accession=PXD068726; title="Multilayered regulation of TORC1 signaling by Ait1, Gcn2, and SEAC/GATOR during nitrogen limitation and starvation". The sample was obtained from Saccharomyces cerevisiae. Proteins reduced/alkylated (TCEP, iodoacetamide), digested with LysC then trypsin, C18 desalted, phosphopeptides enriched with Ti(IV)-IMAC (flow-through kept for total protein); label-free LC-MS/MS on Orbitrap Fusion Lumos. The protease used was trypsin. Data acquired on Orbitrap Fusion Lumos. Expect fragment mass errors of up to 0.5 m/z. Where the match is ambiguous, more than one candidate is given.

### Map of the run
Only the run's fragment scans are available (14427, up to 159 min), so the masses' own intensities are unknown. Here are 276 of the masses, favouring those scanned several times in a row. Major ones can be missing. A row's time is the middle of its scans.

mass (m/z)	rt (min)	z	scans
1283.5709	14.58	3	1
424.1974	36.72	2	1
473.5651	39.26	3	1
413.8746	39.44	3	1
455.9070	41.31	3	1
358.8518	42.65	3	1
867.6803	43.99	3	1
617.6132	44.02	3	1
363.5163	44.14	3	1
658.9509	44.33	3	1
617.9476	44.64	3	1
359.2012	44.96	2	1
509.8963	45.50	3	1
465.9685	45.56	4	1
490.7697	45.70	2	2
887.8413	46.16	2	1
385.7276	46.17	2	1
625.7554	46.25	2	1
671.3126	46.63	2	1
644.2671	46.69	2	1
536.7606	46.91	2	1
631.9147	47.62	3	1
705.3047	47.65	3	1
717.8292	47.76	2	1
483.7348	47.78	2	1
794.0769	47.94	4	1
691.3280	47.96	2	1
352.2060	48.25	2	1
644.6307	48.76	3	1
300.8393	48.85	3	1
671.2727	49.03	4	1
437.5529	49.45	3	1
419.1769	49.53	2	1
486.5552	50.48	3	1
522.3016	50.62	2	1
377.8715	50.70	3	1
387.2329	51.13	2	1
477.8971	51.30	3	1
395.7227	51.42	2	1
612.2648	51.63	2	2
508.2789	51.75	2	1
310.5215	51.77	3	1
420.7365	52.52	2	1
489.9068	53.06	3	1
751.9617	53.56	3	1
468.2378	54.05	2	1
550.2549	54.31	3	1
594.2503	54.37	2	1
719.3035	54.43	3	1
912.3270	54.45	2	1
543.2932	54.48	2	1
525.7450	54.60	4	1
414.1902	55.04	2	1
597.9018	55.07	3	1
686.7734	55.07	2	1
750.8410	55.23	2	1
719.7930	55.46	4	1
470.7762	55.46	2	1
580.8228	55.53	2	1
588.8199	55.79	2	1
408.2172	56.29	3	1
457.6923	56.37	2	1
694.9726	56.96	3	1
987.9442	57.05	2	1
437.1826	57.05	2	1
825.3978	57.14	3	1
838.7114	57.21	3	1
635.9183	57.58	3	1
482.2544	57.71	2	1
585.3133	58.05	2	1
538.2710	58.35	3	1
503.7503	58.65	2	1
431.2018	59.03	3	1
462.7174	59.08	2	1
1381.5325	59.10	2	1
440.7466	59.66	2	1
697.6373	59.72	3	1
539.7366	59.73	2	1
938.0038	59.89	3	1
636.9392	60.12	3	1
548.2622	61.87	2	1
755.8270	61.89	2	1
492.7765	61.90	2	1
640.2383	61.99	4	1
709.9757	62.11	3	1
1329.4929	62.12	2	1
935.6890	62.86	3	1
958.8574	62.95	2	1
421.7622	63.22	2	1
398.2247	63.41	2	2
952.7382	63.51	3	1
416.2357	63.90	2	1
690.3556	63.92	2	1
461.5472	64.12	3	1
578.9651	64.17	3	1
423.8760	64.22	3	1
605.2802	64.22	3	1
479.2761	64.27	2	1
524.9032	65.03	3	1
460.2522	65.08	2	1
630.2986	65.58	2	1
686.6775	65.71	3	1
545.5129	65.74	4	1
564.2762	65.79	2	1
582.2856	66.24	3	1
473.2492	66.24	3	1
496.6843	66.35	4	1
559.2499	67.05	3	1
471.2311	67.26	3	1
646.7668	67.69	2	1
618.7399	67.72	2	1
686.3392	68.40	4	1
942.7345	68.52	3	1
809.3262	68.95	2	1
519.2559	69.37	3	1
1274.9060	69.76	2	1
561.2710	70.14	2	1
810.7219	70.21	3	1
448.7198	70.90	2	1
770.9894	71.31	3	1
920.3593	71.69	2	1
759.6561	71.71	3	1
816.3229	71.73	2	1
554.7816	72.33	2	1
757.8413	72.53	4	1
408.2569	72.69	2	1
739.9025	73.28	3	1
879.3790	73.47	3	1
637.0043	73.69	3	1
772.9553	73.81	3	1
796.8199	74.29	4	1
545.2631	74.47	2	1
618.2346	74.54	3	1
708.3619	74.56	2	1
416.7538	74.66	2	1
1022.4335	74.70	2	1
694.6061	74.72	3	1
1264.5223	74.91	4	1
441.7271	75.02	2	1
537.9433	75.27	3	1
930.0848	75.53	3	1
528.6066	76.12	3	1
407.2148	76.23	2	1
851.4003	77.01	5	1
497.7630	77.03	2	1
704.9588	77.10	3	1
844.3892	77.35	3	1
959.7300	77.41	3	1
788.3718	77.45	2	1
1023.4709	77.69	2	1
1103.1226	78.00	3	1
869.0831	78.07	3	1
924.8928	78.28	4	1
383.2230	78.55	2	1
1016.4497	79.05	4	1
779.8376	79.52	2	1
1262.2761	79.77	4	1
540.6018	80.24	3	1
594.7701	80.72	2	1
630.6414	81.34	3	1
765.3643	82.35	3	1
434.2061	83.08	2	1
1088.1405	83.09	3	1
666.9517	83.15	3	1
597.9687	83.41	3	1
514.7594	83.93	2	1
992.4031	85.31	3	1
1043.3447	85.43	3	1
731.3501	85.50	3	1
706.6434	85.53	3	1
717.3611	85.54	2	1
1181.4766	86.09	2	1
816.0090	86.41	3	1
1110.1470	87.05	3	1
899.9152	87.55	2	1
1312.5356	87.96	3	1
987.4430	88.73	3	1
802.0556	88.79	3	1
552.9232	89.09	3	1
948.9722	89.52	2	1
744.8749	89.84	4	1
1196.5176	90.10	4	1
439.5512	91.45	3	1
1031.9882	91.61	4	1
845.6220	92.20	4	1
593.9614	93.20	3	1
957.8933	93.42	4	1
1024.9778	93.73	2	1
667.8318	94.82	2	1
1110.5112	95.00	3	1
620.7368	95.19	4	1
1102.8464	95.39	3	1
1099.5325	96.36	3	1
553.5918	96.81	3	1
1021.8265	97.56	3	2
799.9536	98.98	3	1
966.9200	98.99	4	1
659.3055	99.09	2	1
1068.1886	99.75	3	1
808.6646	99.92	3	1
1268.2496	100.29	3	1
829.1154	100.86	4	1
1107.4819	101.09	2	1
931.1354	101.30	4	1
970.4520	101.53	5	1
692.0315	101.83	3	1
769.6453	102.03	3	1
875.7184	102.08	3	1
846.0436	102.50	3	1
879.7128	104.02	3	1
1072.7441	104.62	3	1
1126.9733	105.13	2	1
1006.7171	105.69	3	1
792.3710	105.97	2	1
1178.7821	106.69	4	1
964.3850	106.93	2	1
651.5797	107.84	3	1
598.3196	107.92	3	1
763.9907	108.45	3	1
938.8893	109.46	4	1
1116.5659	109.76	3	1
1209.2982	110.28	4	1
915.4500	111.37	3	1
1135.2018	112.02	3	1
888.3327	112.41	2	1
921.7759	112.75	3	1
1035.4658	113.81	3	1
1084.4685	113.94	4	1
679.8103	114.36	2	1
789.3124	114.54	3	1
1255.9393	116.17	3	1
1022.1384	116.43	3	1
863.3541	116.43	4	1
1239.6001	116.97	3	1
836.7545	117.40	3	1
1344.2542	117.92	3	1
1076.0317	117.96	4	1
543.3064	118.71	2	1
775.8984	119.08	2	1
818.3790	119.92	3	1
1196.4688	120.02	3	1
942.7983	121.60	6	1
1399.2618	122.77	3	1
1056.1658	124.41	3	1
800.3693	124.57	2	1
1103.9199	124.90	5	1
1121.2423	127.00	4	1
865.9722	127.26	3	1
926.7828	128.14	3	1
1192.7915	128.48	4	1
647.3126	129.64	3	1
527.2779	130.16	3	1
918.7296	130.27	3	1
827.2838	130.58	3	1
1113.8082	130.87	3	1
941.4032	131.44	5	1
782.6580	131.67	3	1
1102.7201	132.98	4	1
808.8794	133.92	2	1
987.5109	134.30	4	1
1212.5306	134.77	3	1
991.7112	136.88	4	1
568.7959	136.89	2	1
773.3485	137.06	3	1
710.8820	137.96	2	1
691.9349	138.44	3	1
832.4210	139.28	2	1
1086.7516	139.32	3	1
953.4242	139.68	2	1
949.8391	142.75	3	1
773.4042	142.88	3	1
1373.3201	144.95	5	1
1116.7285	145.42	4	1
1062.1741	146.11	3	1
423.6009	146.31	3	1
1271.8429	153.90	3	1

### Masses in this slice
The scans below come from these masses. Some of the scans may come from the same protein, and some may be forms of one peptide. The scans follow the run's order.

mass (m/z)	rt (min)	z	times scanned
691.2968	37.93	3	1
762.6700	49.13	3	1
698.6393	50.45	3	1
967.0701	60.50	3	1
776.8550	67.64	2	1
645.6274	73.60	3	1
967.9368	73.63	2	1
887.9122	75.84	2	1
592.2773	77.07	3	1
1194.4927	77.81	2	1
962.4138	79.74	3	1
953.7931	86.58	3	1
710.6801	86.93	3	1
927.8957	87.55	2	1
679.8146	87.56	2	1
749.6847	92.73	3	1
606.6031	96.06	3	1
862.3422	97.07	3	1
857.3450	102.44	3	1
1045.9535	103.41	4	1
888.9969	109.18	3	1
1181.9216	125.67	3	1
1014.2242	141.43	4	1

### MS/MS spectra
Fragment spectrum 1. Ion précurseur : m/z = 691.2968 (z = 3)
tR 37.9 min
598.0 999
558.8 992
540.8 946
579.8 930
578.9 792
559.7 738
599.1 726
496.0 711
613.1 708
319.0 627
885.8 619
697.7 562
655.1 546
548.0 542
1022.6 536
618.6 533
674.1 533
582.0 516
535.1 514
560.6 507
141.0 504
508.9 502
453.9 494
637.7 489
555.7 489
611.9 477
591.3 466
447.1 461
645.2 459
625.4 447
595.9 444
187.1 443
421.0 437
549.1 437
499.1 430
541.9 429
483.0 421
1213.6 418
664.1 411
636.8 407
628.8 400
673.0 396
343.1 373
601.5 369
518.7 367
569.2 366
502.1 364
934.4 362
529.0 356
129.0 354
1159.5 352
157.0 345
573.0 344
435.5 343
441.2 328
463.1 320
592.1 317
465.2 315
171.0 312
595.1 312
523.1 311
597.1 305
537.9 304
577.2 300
Peptide matches:
1) ADSGDTS(+79.97)SIHSSANNTKGDK - outside chance, 25%
2) ADSGDTSS(+79.97)IHSSANNTKGDK - outside chance, 20%
3) ADSGDT(+79.97)SSIHSSANNTKGDK - outside chance, 20%
4) ADSGDTSSIHS(+79.97)SANNTKGDK - outside chance, 15%
5) something unlisted - outside chance, 20%
The site of the modification is ambiguous.
From: Vacuolar protein sorting-associated protein 74 (VPS74, Q06385), if the peptide is right
Fragment annotation under the best match: y3 +GDK at 319.0 | y4 +K at 447.1 | y9 at 934.4 | y11²⁺ +HS at 579.8 | b2 +AD at 187.1 | b12²⁺ at 613.1

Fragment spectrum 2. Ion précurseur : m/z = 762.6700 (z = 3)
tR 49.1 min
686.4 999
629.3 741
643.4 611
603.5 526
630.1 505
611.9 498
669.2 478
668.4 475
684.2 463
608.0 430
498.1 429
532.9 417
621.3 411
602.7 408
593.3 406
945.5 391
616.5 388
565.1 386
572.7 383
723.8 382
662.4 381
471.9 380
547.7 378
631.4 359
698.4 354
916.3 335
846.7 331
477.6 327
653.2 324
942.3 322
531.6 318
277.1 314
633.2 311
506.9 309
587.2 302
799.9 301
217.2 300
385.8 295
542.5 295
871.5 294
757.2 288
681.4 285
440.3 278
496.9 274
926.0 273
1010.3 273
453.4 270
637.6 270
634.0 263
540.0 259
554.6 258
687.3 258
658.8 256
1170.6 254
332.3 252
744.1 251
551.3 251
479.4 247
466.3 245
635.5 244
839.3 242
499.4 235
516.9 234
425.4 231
Peptide matches:
1) SEEGS(+79.97)RNSSVGSSANAGPTQQR - uncertain, 40%
2) S(+79.97)EEGSRNSSVGSSANAGPTQQR - outside chance, 30%
3) SEEGSRNS(+79.97)SVGSSANAGPTQQR - outside chance, 10%
4) SEEGSRNSS(+79.97)VGSSANAGPTQQR - outside chance, 5%
5) something unlisted - outside chance, 15%
The site of the modification is ambiguous.
From: Down-regulator of invasive growth 1 (DIG1, Q03063)
Fragment annotation under the best match: y5 at 629.3 | y6 +G at 686.4 | y8 +NA at 871.5 | y12²⁺ at 587.2 | y15²⁺ +SSV at 723.8 | b2 +SE at 217.2 | b11 at 1170.6 | b9-H3PO4 at 916.3 | y9 or y18²⁺ at 942.3 | y6 iso1 at 687.3

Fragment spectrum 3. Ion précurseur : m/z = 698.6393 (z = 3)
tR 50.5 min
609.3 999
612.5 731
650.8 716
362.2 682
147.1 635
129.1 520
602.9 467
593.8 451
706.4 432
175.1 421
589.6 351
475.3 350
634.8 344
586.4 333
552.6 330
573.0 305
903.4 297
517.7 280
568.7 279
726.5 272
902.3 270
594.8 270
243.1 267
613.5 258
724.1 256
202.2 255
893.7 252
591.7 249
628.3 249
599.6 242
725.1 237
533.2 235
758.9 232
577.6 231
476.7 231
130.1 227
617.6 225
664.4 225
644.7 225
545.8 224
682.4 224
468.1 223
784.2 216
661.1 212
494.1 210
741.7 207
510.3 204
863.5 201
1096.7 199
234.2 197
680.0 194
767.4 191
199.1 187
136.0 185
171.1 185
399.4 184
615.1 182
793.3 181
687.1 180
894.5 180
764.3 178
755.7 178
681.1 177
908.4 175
Peptide matches:
1) SSSNSSSS(+79.97)GHQNEIHIGASK - uncertain, 45%
2) SSSNSSS(+79.97)SGHQNEIHIGASK - outside chance, 30%
3) SSSNSS(+79.97)SSGHQNEIHIGASK - outside chance, 10%
The site of the modification is ambiguous.
From: Sorting nexin-41 (SNX41, Q04053)
Fragment annotation under the best match: y1 +K at 147.1 | y2 +S at 234.2 | y4 +GA at 362.2 | y5 +I at 475.3 | y6 +H at 612.5 | y10 at 1096.7 | b2 +SS at 175.1 | b14²⁺ at 741.7 | y1-H2O at 129.1 | y15-H3PO4²⁺ at 767.4 | b6-NH3 at 533.2 | y11²⁺ or b19-H3PO4³⁺ at 617.6 | y6 iso1 at 613.5

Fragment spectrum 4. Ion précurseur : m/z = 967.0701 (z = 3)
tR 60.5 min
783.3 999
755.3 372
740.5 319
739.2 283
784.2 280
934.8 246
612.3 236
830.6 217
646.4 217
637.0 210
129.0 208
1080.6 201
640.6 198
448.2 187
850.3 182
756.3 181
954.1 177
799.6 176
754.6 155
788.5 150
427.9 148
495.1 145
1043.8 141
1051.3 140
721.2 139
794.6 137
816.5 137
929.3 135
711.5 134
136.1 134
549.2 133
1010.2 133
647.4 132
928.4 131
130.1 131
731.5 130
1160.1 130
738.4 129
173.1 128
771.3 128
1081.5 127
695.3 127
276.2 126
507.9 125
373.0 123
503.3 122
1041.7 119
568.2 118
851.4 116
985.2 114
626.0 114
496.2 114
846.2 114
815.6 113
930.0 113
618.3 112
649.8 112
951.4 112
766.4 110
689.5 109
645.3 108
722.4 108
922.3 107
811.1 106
Peptide matches:
1) TRDC(+57.02)LHPS(+79.97)DDENGNQETETATTAEK - secure, 98%
From: GID complex subunit 9 (FYV10, P40492)
Fragment annotation: y2 +EK at 276.2 | y4 +TA at 448.2 | y5 +T at 549.2 | y7 +TA at 721.2 | y8 +E at 850.3 | y9 +T at 951.4 | y10 +E at 1080.6 | b3 +TRD at 373.0 | b5 +C(+57.02)L at 646.4 | b6 +H at 783.3 | y1-H2O at 129.0 | b13-H3PO4²⁺ at 740.5 | a6 at 755.3 | y18²⁺ or y19-H3PO4²⁺ at 1010.2 | b6 iso1 at 784.2 | y8 iso1 at 851.4 | y10 iso1 at 1081.5

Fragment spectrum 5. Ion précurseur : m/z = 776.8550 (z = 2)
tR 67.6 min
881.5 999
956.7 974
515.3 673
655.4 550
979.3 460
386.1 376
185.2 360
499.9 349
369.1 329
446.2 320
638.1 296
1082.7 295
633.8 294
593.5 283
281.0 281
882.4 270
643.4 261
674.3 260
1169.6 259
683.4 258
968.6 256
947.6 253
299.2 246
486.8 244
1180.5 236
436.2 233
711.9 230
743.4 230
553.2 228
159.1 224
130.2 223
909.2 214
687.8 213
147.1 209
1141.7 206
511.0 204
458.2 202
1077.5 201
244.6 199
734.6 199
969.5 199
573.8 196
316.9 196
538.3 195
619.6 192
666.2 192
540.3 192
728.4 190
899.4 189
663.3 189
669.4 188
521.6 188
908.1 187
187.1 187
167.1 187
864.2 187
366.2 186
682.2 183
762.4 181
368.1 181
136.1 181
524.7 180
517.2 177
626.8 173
Peptide matches:
1) TSPSNSPEAS(+79.97)PSLAK - secure, 98%
From: E3 ubiquitin-protein ligase UBR1 (UBR1, P19812)
Fragment annotation: y1 +K at 147.1 | y5 at 515.3 | y6 +S(+79.97) at 682.2 | y9 +PEA at 979.3 | y11 +NS at 1180.5 | y7-H3PO4 at 655.4 | y9-H3PO4 at 881.5 | y10-H3PO4 at 968.6 | y11-H3PO4 at 1082.7 | y12-H3PO4 at 1169.6 | y10-H3PO4 iso1 at 969.5

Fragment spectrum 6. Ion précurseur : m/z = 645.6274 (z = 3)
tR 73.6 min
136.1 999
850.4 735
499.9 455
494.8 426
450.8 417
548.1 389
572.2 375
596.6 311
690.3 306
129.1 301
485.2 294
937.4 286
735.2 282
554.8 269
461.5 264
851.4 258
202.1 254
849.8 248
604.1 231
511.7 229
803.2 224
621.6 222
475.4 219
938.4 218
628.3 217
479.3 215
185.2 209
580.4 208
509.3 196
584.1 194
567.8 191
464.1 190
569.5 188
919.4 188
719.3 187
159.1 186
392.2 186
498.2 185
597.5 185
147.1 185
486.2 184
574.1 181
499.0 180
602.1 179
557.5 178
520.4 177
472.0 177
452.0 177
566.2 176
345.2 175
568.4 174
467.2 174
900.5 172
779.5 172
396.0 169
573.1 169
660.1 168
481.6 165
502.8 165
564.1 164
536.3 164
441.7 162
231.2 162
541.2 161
Peptide matches:
1) RVNDSYDSPLS(+79.97)GTASTGK - favoured, 80%
2) RVNDSYDSPLSGT(+79.97)ASTGK - outside chance, 10%
The site of the modification is ambiguous.
From: Down-regulator of invasive growth 1 (DIG1, Q03063)
Fragment annotation under the best match: y1 +K at 147.1 | y4 +STG at 392.2 | y6 +TA at 564.1 | y10²⁺ at 499.9 | b4 at 485.2 | b5 +S at 572.2 | b6 +Y at 735.2 | b7 +D at 850.4 | b8 +S at 937.4 | y8-H3PO4 at 690.3 | y10-H3PO4 at 900.5 | b4-H2O at 467.2 | b8-H2O at 919.4 | a1 or y1-H2O at 129.1 | y10-H3PO4²⁺ or y9²⁺ at 450.8 | immonium Y at 136.1 | b5 iso1 at 573.1 | b7 iso1 at 851.4 | b8 iso1 at 938.4

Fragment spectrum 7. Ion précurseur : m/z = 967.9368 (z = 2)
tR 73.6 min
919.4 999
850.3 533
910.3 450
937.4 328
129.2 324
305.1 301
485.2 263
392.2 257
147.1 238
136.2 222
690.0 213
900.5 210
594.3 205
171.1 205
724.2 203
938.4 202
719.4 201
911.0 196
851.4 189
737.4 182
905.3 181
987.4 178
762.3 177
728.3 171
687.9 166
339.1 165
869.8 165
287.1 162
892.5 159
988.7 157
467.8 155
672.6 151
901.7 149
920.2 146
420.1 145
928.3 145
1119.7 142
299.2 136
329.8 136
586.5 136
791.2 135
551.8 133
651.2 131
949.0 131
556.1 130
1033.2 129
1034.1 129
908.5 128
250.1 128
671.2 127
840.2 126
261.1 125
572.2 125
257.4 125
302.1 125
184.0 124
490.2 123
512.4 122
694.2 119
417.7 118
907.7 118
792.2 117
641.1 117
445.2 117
Peptide matches:
1) RVNDSYDSPLSGT(+79.97)ASTGK - uncertain, 55%
2) RVNDSYDSPLS(+79.97)GTASTGK - outside chance, 30%
3) RVNDSYDSPLSGTAS(+79.97)TGK - outside chance, 15%
The site of the modification is ambiguous.
From: Down-regulator of invasive growth 1 (DIG1, Q03063)
Fragment annotation under the best match: y1 +K at 147.1 | y3 +TG at 305.1 | y4 +S at 392.2 | b4 at 485.2 | b5 +S at 572.2 | b7 +YD at 850.3 | b8 +S at 937.4 | y5-H2O at 445.2 | y10-H3PO4 at 900.5 | b13-H3PO4²⁺ at 687.9 | a1 at 129.2 | immonium Y at 136.2 | b7 iso1 at 851.4 | y10-H3PO4 iso1 at 901.7 | b8 iso1 at 938.4

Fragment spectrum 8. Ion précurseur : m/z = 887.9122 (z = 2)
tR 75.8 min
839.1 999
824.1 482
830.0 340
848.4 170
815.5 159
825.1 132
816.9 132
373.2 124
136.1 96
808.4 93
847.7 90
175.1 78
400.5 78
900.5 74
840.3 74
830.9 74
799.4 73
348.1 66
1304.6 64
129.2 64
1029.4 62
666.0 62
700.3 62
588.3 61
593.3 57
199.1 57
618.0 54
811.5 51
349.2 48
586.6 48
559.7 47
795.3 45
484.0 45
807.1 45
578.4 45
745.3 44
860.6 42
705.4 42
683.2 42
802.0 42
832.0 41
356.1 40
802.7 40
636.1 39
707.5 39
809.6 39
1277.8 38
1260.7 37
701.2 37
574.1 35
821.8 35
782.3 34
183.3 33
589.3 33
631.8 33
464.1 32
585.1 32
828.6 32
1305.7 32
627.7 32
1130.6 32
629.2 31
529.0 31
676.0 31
Peptide matches:
1) RSSS(+79.97)FTETVPTEPTR - favoured, 70%
2) RS(+79.97)SSFTETVPTEPTR - outside chance, 10%
3) RSS(+79.97)SFTETVPTEPTR - outside chance, 5%
4) RSSSFTET(+79.97)VPTEPTR - outside chance, 5%
The site of the modification is ambiguous.
From: Negative regulator of sporulation PMD1 (PMD1, P32634)
Fragment annotation under the best match: y1 +R at 175.1 | y3 +PT at 373.2 | y6 +PTE at 700.3 | y7 +V at 799.4 | y8 +T at 900.5 | y9 +E at 1029.4 | y10 +T at 1130.6 | y3-NH3 at 356.1 | y6-NH3 at 683.2 | b11-H3PO4²⁺ at 588.3 | b12-H3PO4 at 1304.6 | a1 at 129.2 | precursor-H3PO4²⁺ at 839.1 | y6 iso1 at 701.2 | b12-H3PO4 iso1 at 1305.7

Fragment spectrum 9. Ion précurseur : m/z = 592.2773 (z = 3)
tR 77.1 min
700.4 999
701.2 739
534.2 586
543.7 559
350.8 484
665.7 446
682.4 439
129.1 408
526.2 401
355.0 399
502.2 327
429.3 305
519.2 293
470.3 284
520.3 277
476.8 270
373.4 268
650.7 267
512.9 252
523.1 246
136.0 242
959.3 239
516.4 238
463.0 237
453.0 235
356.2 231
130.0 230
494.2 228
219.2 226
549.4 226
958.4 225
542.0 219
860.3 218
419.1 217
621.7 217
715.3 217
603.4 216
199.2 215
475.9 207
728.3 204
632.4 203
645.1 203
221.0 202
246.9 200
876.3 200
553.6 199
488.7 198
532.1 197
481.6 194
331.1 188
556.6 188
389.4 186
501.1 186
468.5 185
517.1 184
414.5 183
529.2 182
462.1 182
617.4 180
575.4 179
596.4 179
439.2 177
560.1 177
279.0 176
Peptide matches:
1) RSSS(+79.97)FTETVPTEPTR - favoured, 70%
2) RSSSFT(+79.97)ETVPTEPTR - outside chance, 20%
The site of the modification is ambiguous.
From: Negative regulator of sporulation PMD1 (PMD1, P32634)
Fragment annotation under the best match: y4 at 502.2 | y5 +T at 603.4 | y6 +P at 700.4 | y6²⁺ at 350.8 | b3 +RSS at 331.1 | b5 +S(+79.97)F at 645.1 | b8²⁺ +TET at 488.7 | y3-NH3 at 356.2 | b6-H2O at 728.3 | b7-H3PO4²⁺ at 389.4 | b7-H2O²⁺ at 429.3 | a1 at 129.1

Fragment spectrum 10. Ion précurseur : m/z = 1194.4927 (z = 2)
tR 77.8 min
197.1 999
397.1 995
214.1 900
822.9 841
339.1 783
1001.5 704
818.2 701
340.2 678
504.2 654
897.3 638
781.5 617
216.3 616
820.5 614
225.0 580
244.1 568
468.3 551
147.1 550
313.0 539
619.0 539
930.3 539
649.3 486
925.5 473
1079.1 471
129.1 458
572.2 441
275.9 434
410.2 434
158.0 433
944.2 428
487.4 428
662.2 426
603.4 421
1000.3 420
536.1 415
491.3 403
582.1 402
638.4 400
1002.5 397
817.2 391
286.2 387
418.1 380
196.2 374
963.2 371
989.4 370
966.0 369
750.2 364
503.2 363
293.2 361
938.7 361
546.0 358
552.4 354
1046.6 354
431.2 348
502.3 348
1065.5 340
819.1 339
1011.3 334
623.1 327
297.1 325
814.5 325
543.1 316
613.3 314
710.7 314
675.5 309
Peptide matches: no peptide assigned

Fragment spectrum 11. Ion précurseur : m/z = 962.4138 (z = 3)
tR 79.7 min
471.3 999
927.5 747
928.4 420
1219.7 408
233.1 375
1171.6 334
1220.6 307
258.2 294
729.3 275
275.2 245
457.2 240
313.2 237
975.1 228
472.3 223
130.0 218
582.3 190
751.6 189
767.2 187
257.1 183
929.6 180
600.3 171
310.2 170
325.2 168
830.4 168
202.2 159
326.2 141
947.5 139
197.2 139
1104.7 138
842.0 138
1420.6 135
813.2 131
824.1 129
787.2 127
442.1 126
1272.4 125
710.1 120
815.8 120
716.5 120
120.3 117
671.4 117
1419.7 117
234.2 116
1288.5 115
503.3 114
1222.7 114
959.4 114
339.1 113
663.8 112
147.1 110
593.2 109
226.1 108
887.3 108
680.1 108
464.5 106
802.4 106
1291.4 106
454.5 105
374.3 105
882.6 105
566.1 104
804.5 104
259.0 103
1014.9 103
Peptide matches:
1) FIDNAREEEDAEEDS(+79.97)QPTEEPVQK - secure, 99%
From: Box C/D snoRNA protein 1 (BCD1, P38772)
Fragment annotation: y1 +K at 147.1 | y2 +Q at 275.2 | y3 +V at 374.3 | y4 +P at 471.3 | y5 +E at 600.3 | y6 +E at 729.3 | y7 +T at 830.4 | y8 +P at 927.5 | b10 at 1219.7 | b12 +AE at 1419.7 | b12²⁺ at 710.1 | y1-NH3 at 130.0 | y2-H2O at 257.1 | y5-H2O at 582.3 | a2 at 233.1 | y4 iso1 at 472.3 | y8 iso1 at 928.4 | b10 iso1 at 1220.6

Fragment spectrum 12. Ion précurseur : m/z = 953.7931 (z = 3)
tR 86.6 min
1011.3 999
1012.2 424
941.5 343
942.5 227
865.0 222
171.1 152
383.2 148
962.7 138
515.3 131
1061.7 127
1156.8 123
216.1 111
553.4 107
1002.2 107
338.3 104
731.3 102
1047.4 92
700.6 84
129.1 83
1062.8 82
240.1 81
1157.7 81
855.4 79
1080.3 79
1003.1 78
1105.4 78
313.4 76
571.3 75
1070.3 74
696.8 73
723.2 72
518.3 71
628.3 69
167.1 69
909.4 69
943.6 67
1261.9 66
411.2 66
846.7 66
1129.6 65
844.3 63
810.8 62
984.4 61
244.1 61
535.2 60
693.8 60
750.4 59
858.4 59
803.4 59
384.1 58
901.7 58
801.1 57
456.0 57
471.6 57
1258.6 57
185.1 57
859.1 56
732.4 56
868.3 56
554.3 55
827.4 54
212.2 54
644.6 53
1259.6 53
Peptide matches:
1) AVS(+79.97)PTDSTPPSTHTEDSKPISEINLR - favoured, 80%
2) AVSPTDS(+79.97)TPPSTHTEDSKPISEINLR - outside chance, 10%
The site of the modification is ambiguous.
From: Transposon Ty1-PR3 Gag-Pol polyprotein (TY1B-PR3, P0C2J1) (or a close relative)
Fragment annotation under the best match: y4 at 515.3 | y6 +SE at 731.3 | y8 +PI at 941.5 | y10 +SK at 1156.8 | y17²⁺ at 962.7 | y18²⁺ +P at 1011.3 | y19²⁺ +T at 1061.7 | b2 +AV at 171.1 | b3 +S(+79.97) at 338.3 | y18-H2O²⁺ at 1002.2 | b3-H3PO4 at 240.1 | b5-H2O at 518.3 | b6-H3PO4 at 553.4 | b16-H3PO4²⁺ at 803.4 | y6 iso1 at 732.4 | y8 iso1 at 942.5 | y10 iso1 at 1157.7

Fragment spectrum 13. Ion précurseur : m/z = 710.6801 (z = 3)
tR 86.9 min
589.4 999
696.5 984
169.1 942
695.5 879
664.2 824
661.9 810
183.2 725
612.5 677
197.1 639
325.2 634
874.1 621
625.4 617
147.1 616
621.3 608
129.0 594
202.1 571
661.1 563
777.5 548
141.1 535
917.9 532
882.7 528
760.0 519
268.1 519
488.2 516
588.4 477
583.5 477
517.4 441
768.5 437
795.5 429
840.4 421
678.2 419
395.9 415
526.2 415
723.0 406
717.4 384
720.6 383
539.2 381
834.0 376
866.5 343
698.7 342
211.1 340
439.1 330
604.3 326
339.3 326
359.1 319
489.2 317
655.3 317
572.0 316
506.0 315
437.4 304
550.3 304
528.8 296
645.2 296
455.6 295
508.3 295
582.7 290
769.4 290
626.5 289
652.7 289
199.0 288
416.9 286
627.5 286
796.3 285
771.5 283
Peptide matches:
1) VPAPLNLS(+79.97)DSNTNTHGGNIK selected as M+1 - favoured, 70%
2) VPAPLNLSDS(+79.97)NTNTHGGNIK selected as M+1 - outside chance, 15%
3) VPAPLNLSDSNT(+79.97)NTHGGNIK selected as M+1 - outside chance, 5%
The site of the modification is ambiguous.
From: Down-regulator of invasive growth 1 (DIG1, Q03063)
Fragment annotation under the best match: y1 +K at 147.1 | y5 at 488.2 | y6 +H at 625.4 | y8 +NT at 840.4 | y11²⁺ +SNT at 572.0 | b2 +VP at 197.1 | b3 +A at 268.1 | y1-H2O at 129.0 | a2 at 169.1 | b12²⁺ or y18³⁺ at 645.2 | y6 iso1 at 626.5

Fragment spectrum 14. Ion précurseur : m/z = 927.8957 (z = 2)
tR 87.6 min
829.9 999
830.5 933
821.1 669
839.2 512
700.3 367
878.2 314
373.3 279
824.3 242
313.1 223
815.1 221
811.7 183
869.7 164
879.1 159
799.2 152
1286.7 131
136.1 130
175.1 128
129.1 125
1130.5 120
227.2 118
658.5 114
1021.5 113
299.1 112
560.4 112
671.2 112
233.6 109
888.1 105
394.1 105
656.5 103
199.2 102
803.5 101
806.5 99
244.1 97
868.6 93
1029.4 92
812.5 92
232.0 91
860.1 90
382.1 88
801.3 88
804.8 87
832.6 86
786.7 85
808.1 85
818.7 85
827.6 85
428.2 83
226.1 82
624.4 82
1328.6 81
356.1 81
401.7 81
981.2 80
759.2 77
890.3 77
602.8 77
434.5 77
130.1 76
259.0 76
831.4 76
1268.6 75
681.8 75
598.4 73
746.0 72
Peptide matches:
1) RSS(+79.97)S(+79.97)FTETVPTEPTR - uncertain, 45%
2) RSS(+79.97)SFTET(+79.97)VPTEPTR - outside chance, 25%
3) RSS(+79.97)SFT(+79.97)ETVPTEPTR - outside chance, 10%
4) RS(+79.97)SS(+79.97)FTETVPTEPTR - outside chance, 5%
5) something unlisted - outside chance, 15%
The site of the modification is ambiguous.
From: Negative regulator of sporulation PMD1 (PMD1, P32634)
Fragment annotation under the best match: y1 +R at 175.1 | y3 +PT at 373.3 | y6 +PTE at 700.3 | y7 +V at 799.2 | y9 +ET at 1029.4 | y10 +T at 1130.5 | y13²⁺ +S(+79.97)S(+79.97)F at 806.5 | b2 +RS at 244.1 | y2-NH3 at 259.0 | y3-NH3 at 356.1 | b2-H2O at 226.1 | b2-NH3 at 227.2 | b3-H3PO4 at 313.1 | b3-NH3 at 394.1 | b6-H2O at 808.1 | a1 at 129.1

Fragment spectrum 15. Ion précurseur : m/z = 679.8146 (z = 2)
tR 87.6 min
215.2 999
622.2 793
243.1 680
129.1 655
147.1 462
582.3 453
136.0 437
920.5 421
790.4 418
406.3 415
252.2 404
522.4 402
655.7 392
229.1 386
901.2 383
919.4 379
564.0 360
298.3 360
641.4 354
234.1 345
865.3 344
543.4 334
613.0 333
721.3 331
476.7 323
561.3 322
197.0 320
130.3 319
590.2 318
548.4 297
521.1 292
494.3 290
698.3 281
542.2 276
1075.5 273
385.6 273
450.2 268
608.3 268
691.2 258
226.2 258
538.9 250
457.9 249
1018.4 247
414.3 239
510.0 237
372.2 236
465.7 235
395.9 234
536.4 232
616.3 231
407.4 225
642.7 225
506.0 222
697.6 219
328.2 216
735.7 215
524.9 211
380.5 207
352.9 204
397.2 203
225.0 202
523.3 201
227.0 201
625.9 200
Peptide matches:
1) EIVES(+79.97)VTDATSK - secure, 99%
From: Phosphatidate cytidylyltransferase (CDS1, P38221)
Fragment annotation: y1 +K at 147.1 | y2 +S at 234.1 | y4 +AT at 406.3 | y5 +D at 521.1 | y6 +T at 622.2 | y7 +V at 721.3 | b2 +EI at 243.1 | y1-H2O at 129.1 | y8-H3PO4 at 790.4 | y8-H3PO4²⁺ at 395.9 | y9-H3PO4 at 919.4 | y10-H3PO4 at 1018.4 | y10-H3PO4²⁺ at 510.0 | b2-H2O at 225.0 | a2 at 215.2

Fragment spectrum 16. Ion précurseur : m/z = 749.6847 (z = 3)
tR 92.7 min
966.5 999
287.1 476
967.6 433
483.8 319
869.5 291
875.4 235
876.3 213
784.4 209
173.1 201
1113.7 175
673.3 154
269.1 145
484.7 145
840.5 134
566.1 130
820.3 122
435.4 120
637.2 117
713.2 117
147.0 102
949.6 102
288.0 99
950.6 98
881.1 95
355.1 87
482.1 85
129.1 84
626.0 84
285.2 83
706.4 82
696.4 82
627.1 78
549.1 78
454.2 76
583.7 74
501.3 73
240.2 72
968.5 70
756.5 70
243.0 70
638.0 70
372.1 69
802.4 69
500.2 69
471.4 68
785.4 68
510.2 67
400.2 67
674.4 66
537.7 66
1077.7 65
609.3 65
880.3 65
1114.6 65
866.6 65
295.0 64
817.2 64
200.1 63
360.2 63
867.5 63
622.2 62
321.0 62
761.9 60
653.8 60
Peptide matches:
1) DGNLAS(+79.97)SNSAHFPPVANQNVK - uncertain, 55%
2) DGNLASS(+79.97)NSAHFPPVANQNVK - outside chance, 30%
3) DGNLASSNS(+79.97)AHFPPVANQNVK - outside chance, 15%
The site of the modification is ambiguous.
From: Down-regulator of invasive growth 1 (DIG1, Q03063)
Fragment annotation under the best match: y1 +K at 147.0 | y3 +NV at 360.2 | y6 +ANQ at 673.3 | y8 +PV at 869.5 | y8²⁺ at 435.4 | y9 +P at 966.5 | y9²⁺ at 483.8 | y10 +F at 1113.7 | y11²⁺ +H at 626.0 | y14²⁺ +NSA at 761.9 | b2 +DG at 173.1 | b3 +N at 287.1 | b4 +L at 400.2 | y1-H2O at 129.1 | y9-NH3 at 949.6 | y17-H3PO4²⁺ at 875.4 | b3-H2O at 269.1 | b5-NH3 at 454.2 | y13-NH3²⁺ or y13-H2O²⁺ at 696.4 | y6 iso1 at 674.4 | y9 iso1 at 967.6 | y10 iso1 at 1114.6

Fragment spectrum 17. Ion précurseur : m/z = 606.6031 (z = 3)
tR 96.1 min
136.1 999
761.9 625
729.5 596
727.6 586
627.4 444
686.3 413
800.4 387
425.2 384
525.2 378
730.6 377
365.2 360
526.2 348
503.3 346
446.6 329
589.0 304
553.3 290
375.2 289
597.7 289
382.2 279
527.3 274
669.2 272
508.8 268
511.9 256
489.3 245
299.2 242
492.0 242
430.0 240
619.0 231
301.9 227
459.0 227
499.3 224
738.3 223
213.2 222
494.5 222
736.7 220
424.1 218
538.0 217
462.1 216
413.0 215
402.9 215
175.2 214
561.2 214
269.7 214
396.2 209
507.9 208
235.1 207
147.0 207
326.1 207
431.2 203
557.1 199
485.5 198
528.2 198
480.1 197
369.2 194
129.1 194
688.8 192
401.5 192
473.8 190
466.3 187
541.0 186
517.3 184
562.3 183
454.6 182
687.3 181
Peptide matches: none found

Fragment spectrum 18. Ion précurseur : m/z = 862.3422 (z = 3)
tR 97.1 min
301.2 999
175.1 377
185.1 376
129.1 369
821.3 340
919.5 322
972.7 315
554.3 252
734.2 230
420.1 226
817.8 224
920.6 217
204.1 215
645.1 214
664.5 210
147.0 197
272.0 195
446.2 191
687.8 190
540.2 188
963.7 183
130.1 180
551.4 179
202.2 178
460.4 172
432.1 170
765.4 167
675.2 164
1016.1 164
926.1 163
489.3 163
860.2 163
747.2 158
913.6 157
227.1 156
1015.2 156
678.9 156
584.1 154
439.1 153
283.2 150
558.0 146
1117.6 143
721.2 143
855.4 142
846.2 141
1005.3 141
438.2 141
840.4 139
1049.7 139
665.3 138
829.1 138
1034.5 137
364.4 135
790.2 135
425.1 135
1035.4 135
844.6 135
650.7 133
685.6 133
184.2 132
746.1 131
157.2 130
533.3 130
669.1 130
Peptide matches:
1) DSSNSEDS(+79.97)EDEEM(+15.99)DGPTLLHPGK - uncertain, 45%
2) DSSNS(+79.97)EDSEDEEM(+15.99)DGPTLLHPGK - outside chance, 25%
3) DSS(+79.97)NSEDSEDEEM(+15.99)DGPTLLHPGK - outside chance, 15%
4) DS(+79.97)SNSEDSEDEEM(+15.99)DGPTLLHPGK - outside chance, 15%
The site of the modification is ambiguous.
From: IML2-like protein YKR018C (YKR018C, P36114) (or a close relative)
Fragment annotation under the best match: y1 +K at 147.0 | y2 +G at 204.1 | y3 +P at 301.2 | y4 +H at 438.2 | y5 +L at 551.4 | y6 +L at 664.5 | y7 +T at 765.4 | y9 +GP at 919.5 | y9²⁺ at 460.4 | y10 +D at 1034.5 | y16²⁺ at 926.1 | y1-H2O at 129.1 | y3-H2O at 283.2 | y5-H2O at 533.3 | y8-H2O at 844.6 | b2-H2O at 185.1 | a2 at 175.1 | y9 iso1 at 920.6

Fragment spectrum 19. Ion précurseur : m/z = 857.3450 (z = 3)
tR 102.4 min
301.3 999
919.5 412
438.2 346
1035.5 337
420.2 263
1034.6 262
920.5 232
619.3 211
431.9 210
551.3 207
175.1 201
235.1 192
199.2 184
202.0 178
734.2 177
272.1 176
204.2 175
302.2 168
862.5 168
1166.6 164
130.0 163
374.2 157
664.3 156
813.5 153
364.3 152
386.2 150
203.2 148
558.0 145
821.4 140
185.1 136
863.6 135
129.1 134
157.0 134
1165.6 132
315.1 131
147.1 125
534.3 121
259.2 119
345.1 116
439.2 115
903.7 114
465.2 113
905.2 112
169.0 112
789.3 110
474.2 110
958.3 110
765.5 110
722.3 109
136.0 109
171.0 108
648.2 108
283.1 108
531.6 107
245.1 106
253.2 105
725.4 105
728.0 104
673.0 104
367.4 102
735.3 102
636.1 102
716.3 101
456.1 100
Peptide matches:
1) DSSNSEDS(+79.97)EDEEMDGPTLLHPGK selected as M+1 - probable, 90%
From: IML2-like protein YKR018C (YKR018C, P36114) (or a close relative)
Fragment annotation: y1 +K at 147.1 | y2 +G at 204.2 | y3 +P at 301.3 | y4 +H at 438.2 | y5 +L at 551.3 | y6 +L at 664.3 | y7 +T at 765.5 | y8 +P at 862.5 | y8²⁺ at 431.9 | y9 +G at 919.5 | y10 +D at 1034.6 | y11 +M at 1165.6 | y12²⁺ +E at 648.2 | y1-H2O at 129.1 | y4-H2O at 420.2 | y5-NH3 at 534.3 | b2-H2O at 185.1 | b3-H2O at 272.1 | b5-NH3 at 474.2 | a2 at 175.1 | y4 iso1 at 439.2 | y9 iso1 at 920.5

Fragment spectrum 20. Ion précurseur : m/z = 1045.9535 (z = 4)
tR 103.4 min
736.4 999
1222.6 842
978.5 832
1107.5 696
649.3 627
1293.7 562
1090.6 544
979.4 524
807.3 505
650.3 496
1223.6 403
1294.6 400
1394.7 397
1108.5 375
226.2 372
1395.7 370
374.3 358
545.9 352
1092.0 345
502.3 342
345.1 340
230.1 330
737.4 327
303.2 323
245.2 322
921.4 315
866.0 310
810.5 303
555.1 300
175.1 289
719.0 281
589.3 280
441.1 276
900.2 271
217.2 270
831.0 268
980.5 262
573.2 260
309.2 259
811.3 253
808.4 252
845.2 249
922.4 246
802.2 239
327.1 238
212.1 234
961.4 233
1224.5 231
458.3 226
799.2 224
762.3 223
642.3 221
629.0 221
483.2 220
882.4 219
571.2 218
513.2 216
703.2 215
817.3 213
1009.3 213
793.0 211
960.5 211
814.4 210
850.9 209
Peptide matches:
1) DTSNNNNSNVNDEDNDLLTQDNNPQTADEGNASFQAQR selected as M+1 - outside chance, 30%
2) DTSNNNNSNVN(+0.98)DEDNDLLTQDNNPQTADEGNASFQAQR - outside chance, 10%
3) DTSNNNNSNVNDEDN(+0.98)DLLTQDNNPQTADEGNASFQAQR - outside chance, 10%
4) DTSNNNNSNVNDEDNDLLTQDNNPQTADEGN(+0.98)ASFQAQR - outside chance, 5%
5) something unlisted - uncertain, 45%
From: DNA-binding protein RAP1 (RAP1, P11938), if the peptide is right
Fragment annotation under the best match: y1 +R at 175.1 | y2 +Q at 303.2 | y3 +A at 374.3 | y4 +Q at 502.3 | y5 +F at 649.3 | y6 +S at 736.4 | y7 +A at 807.3 | y8 +N at 921.4 | y9 +G at 978.5 | y10 +E at 1107.5 | y11 +D at 1222.6 | y12 +A at 1293.7 | y13 +T at 1394.7 | y14²⁺ +Q at 762.3 | y15²⁺ +P at 810.5 | b2 +DT at 217.2 | b9 at 961.4 | y9-H2O at 960.5 | y6 iso1 at 737.4 | y7 iso1 at 808.4 | y9 iso1 at 979.4 | y10 iso1 at 1108.5 | y11 iso1 at 1223.6 | y12 iso1 at 1294.6 | y13 iso1 at 1395.7

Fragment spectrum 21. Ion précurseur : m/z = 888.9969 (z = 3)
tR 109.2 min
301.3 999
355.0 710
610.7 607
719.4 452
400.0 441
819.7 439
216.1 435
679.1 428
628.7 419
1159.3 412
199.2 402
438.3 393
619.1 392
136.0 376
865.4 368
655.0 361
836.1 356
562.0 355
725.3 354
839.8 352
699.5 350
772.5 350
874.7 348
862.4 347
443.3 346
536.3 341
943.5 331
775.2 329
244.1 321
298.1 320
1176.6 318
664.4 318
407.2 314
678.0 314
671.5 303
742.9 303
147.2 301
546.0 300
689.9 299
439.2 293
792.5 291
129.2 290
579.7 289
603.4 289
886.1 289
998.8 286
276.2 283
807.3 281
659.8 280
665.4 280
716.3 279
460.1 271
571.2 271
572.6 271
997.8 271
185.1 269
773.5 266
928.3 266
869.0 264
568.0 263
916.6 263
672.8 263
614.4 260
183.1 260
Peptide matches:
1) DS(+79.97)S(+79.97)NSEDSEDEEM(+15.99)DGPTLLHPGK - uncertain, 60%
2) DSSNS(+79.97)EDS(+79.97)EDEEM(+15.99)DGPTLLHPGK - outside chance, 10%
3) DS(+79.97)SNS(+79.97)EDSEDEEM(+15.99)DGPTLLHPGK - outside chance, 10%
4) DSS(+79.97)NS(+79.97)EDSEDEEM(+15.99)DGPTLLHPGK - outside chance, 5%
5) something unlisted - outside chance, 15%
The site of the modification is ambiguous.
From: IML2-like protein YKR018C (YKR018C, P36114) (or a close relative)
Fragment annotation under the best match: y1 +K at 147.2 | y3 +PG at 301.3 | y4 +H at 438.3 | y5²⁺ +L at 276.2 | y6 +L at 664.4 | y8 +PT at 862.4 | y16²⁺ at 886.1 | y17²⁺ +D at 943.5 | b11²⁺ at 678.0 | b12²⁺ +E at 742.9 | y1-H2O at 129.2 | b2-H3PO4 at 185.1 | b13-H2O²⁺ at 807.3

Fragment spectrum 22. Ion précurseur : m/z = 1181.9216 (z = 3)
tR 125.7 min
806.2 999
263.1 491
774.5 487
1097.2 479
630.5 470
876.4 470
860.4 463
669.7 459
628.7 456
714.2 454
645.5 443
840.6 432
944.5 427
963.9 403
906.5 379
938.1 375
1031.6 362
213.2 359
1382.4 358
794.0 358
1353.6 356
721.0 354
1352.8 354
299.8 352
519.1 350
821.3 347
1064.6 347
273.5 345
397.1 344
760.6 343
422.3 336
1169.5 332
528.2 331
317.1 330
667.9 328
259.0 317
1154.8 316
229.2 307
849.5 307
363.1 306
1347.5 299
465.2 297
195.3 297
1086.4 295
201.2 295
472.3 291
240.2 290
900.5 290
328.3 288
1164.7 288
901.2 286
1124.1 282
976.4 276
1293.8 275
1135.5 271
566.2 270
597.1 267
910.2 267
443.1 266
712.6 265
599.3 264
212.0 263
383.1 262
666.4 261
Peptide matches:
1) KPPVS(+79.97)DTNNNGNNSVLNDLVESPINANTGNILK selected as M+1 - outside chance, 30%
2) KPPVSDT(+79.97)NNNGNNSVLNDLVESPINANTGNILK selected as M+1 - outside chance, 10%
3) KPPVSDTNNNGNNSVLNDLVES(+79.97)PINANTGNILK selected as M+1 - outside chance, 5%
4) KPPVSDTNNNGNNS(+79.97)VLNDLVESPINANTGNILK selected as M+1 - outside chance, 5%
5) something unlisted - uncertain, 50%
The site of the modification is ambiguous.
From: Serine/threonine-protein kinase RAD53 (RAD53, P22216), if the peptide is right
Fragment annotation under the best match: y6 at 645.5 | y9 +NAN at 944.5 | y11 +PI at 1154.8 | y16²⁺ at 849.5 | y17²⁺ +N at 906.5 | b4 at 422.3 | b4²⁺ at 212.0 | b14²⁺ at 760.6 | b13-H3PO4²⁺ at 667.9

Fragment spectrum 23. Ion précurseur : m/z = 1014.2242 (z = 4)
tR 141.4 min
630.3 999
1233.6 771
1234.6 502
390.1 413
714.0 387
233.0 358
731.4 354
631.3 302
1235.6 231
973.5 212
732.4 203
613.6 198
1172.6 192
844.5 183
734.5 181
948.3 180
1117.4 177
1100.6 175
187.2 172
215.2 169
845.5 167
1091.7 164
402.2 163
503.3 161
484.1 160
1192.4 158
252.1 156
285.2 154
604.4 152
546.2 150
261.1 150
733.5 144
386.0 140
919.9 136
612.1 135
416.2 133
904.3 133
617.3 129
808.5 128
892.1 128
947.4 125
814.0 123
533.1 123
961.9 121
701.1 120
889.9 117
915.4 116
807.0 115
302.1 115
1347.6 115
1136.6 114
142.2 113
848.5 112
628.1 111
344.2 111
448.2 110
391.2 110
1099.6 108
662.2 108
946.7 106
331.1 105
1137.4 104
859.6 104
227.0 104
Peptide matches:
1) ITSGSEDKEST(+79.97)PATFITGGDAFNSVDIPYELTPEEQK - uncertain, 40%
2) ITSGSEDKES(+79.97)TPATFITGGDAFNSVDIPYELTPEEQK - outside chance, 15%
3) ITSGSEDKESTPATFITGGDAFNS(+79.97)VDIPYELTPEEQK - outside chance, 10%
4) ITSGSEDKESTPAT(+79.97)FITGGDAFNSVDIPYELTPEEQK - outside chance, 10%
5) something unlisted - outside chance, 25%
The site of the modification is ambiguous.
From: IML2-like protein YKR018C (YKR018C, P36114) (or a close relative), if the peptide is right
Fragment annotation under the best match: y5 at 630.3 | y6 +T at 731.4 | y7 +L at 844.5 | y8 +E at 973.5 | y9 +Y at 1136.6 | y10 +P at 1233.6 | y10²⁺ at 617.3 | b2 +IT at 215.2 | b3 +S at 302.1 | b9 at 947.4 | a2 at 187.2 | y5 iso1 at 631.3 | y6 iso1 at 732.4 | y10 iso1 at 1234.6

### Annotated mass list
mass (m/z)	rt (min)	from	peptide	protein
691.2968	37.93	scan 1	ADSGDTS(+79.97)SIHSSANNTKGDK (only a guess)	VPS74, if the peptide is right
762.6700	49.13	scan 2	SEEGS(+79.97)RNSSVGSSANAGPTQQR (site uncertain)	DIG1
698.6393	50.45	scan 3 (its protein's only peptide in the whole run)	SSSNSSSS(+79.97)GHQNEIHIGASK (site uncertain)	SNX41 (rests on one peptide)
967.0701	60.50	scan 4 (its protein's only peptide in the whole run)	TRDC(+57.02)LHPS(+79.97)DDENGNQETETATTAEK	FYV10 (rests on one peptide)
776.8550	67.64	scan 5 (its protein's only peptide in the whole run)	TSPSNSPEAS(+79.97)PSLAK	UBR1 (rests on one peptide)
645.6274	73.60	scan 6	RVNDSYDSPLS(+79.97)GTASTGK (site uncertain)	DIG1
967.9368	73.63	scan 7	RVNDSYDSPLSGT(+79.97)ASTGK (site uncertain)	DIG1
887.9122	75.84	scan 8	RSSS(+79.97)FTETVPTEPTR (site uncertain)	PMD1
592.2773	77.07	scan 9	RSSS(+79.97)FTETVPTEPTR (site uncertain)	PMD1
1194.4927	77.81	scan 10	unassigned	-
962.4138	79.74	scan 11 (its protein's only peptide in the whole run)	FIDNAREEEDAEEDS(+79.97)QPTEEPVQK	BCD1 (rests on one peptide)
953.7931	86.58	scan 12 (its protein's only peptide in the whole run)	AVS(+79.97)PTDSTPPSTHTEDSKPISEINLR (site uncertain)	TY1B-PR3 (or a close relative) (rests on one peptide)
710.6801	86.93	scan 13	VPAPLNLS(+79.97)DSNTNTHGGNIK selected as M+1 (site uncertain)	DIG1
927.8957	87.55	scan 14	RSS(+79.97)S(+79.97)FTETVPTEPTR (site uncertain)	PMD1
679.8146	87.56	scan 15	EIVES(+79.97)VTDATSK	CDS1
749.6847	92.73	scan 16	DGNLAS(+79.97)SNSAHFPPVANQNVK (site uncertain)	DIG1
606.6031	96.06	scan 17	unassigned	-
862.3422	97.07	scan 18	DSSNSEDS(+79.97)EDEEM(+15.99)DGPTLLHPGK (site uncertain)	YKR018C (or a close relative)
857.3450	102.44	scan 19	DSSNSEDS(+79.97)EDEEMDGPTLLHPGK selected as M+1	YKR018C (or a close relative)
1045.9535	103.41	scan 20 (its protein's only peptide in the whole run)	DTSNNNNSNVNDEDNDLLTQDNNPQTADEGNASFQAQR selected as M+1 (only a guess)	RAP1, if the peptide is right (rests on one peptide)
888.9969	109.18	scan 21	DS(+79.97)S(+79.97)NSEDSEDEEM(+15.99)DGPTLLHPGK (site uncertain)	YKR018C (or a close relative)
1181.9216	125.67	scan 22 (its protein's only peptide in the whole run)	KPPVS(+79.97)DTNNNGNNSVLNDLVESPINANTGNILK selected as M+1 (only a guess)	RAD53, if the peptide is right (rests on one peptide)
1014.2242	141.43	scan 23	ITSGSEDKEST(+79.97)PATFITGGDAFNSVDIPYELTPEEQK (only a guess)	YKR018C (or a close relative), if the peptide is right

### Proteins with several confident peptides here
- Scans 2, 6, 7, 13 and 16: 4 peptides of Down-regulator of invasive growth 1 (DIG1, Q03063). These scans cover residues 101-141, 265-282 and 286-307 of its 452 residues.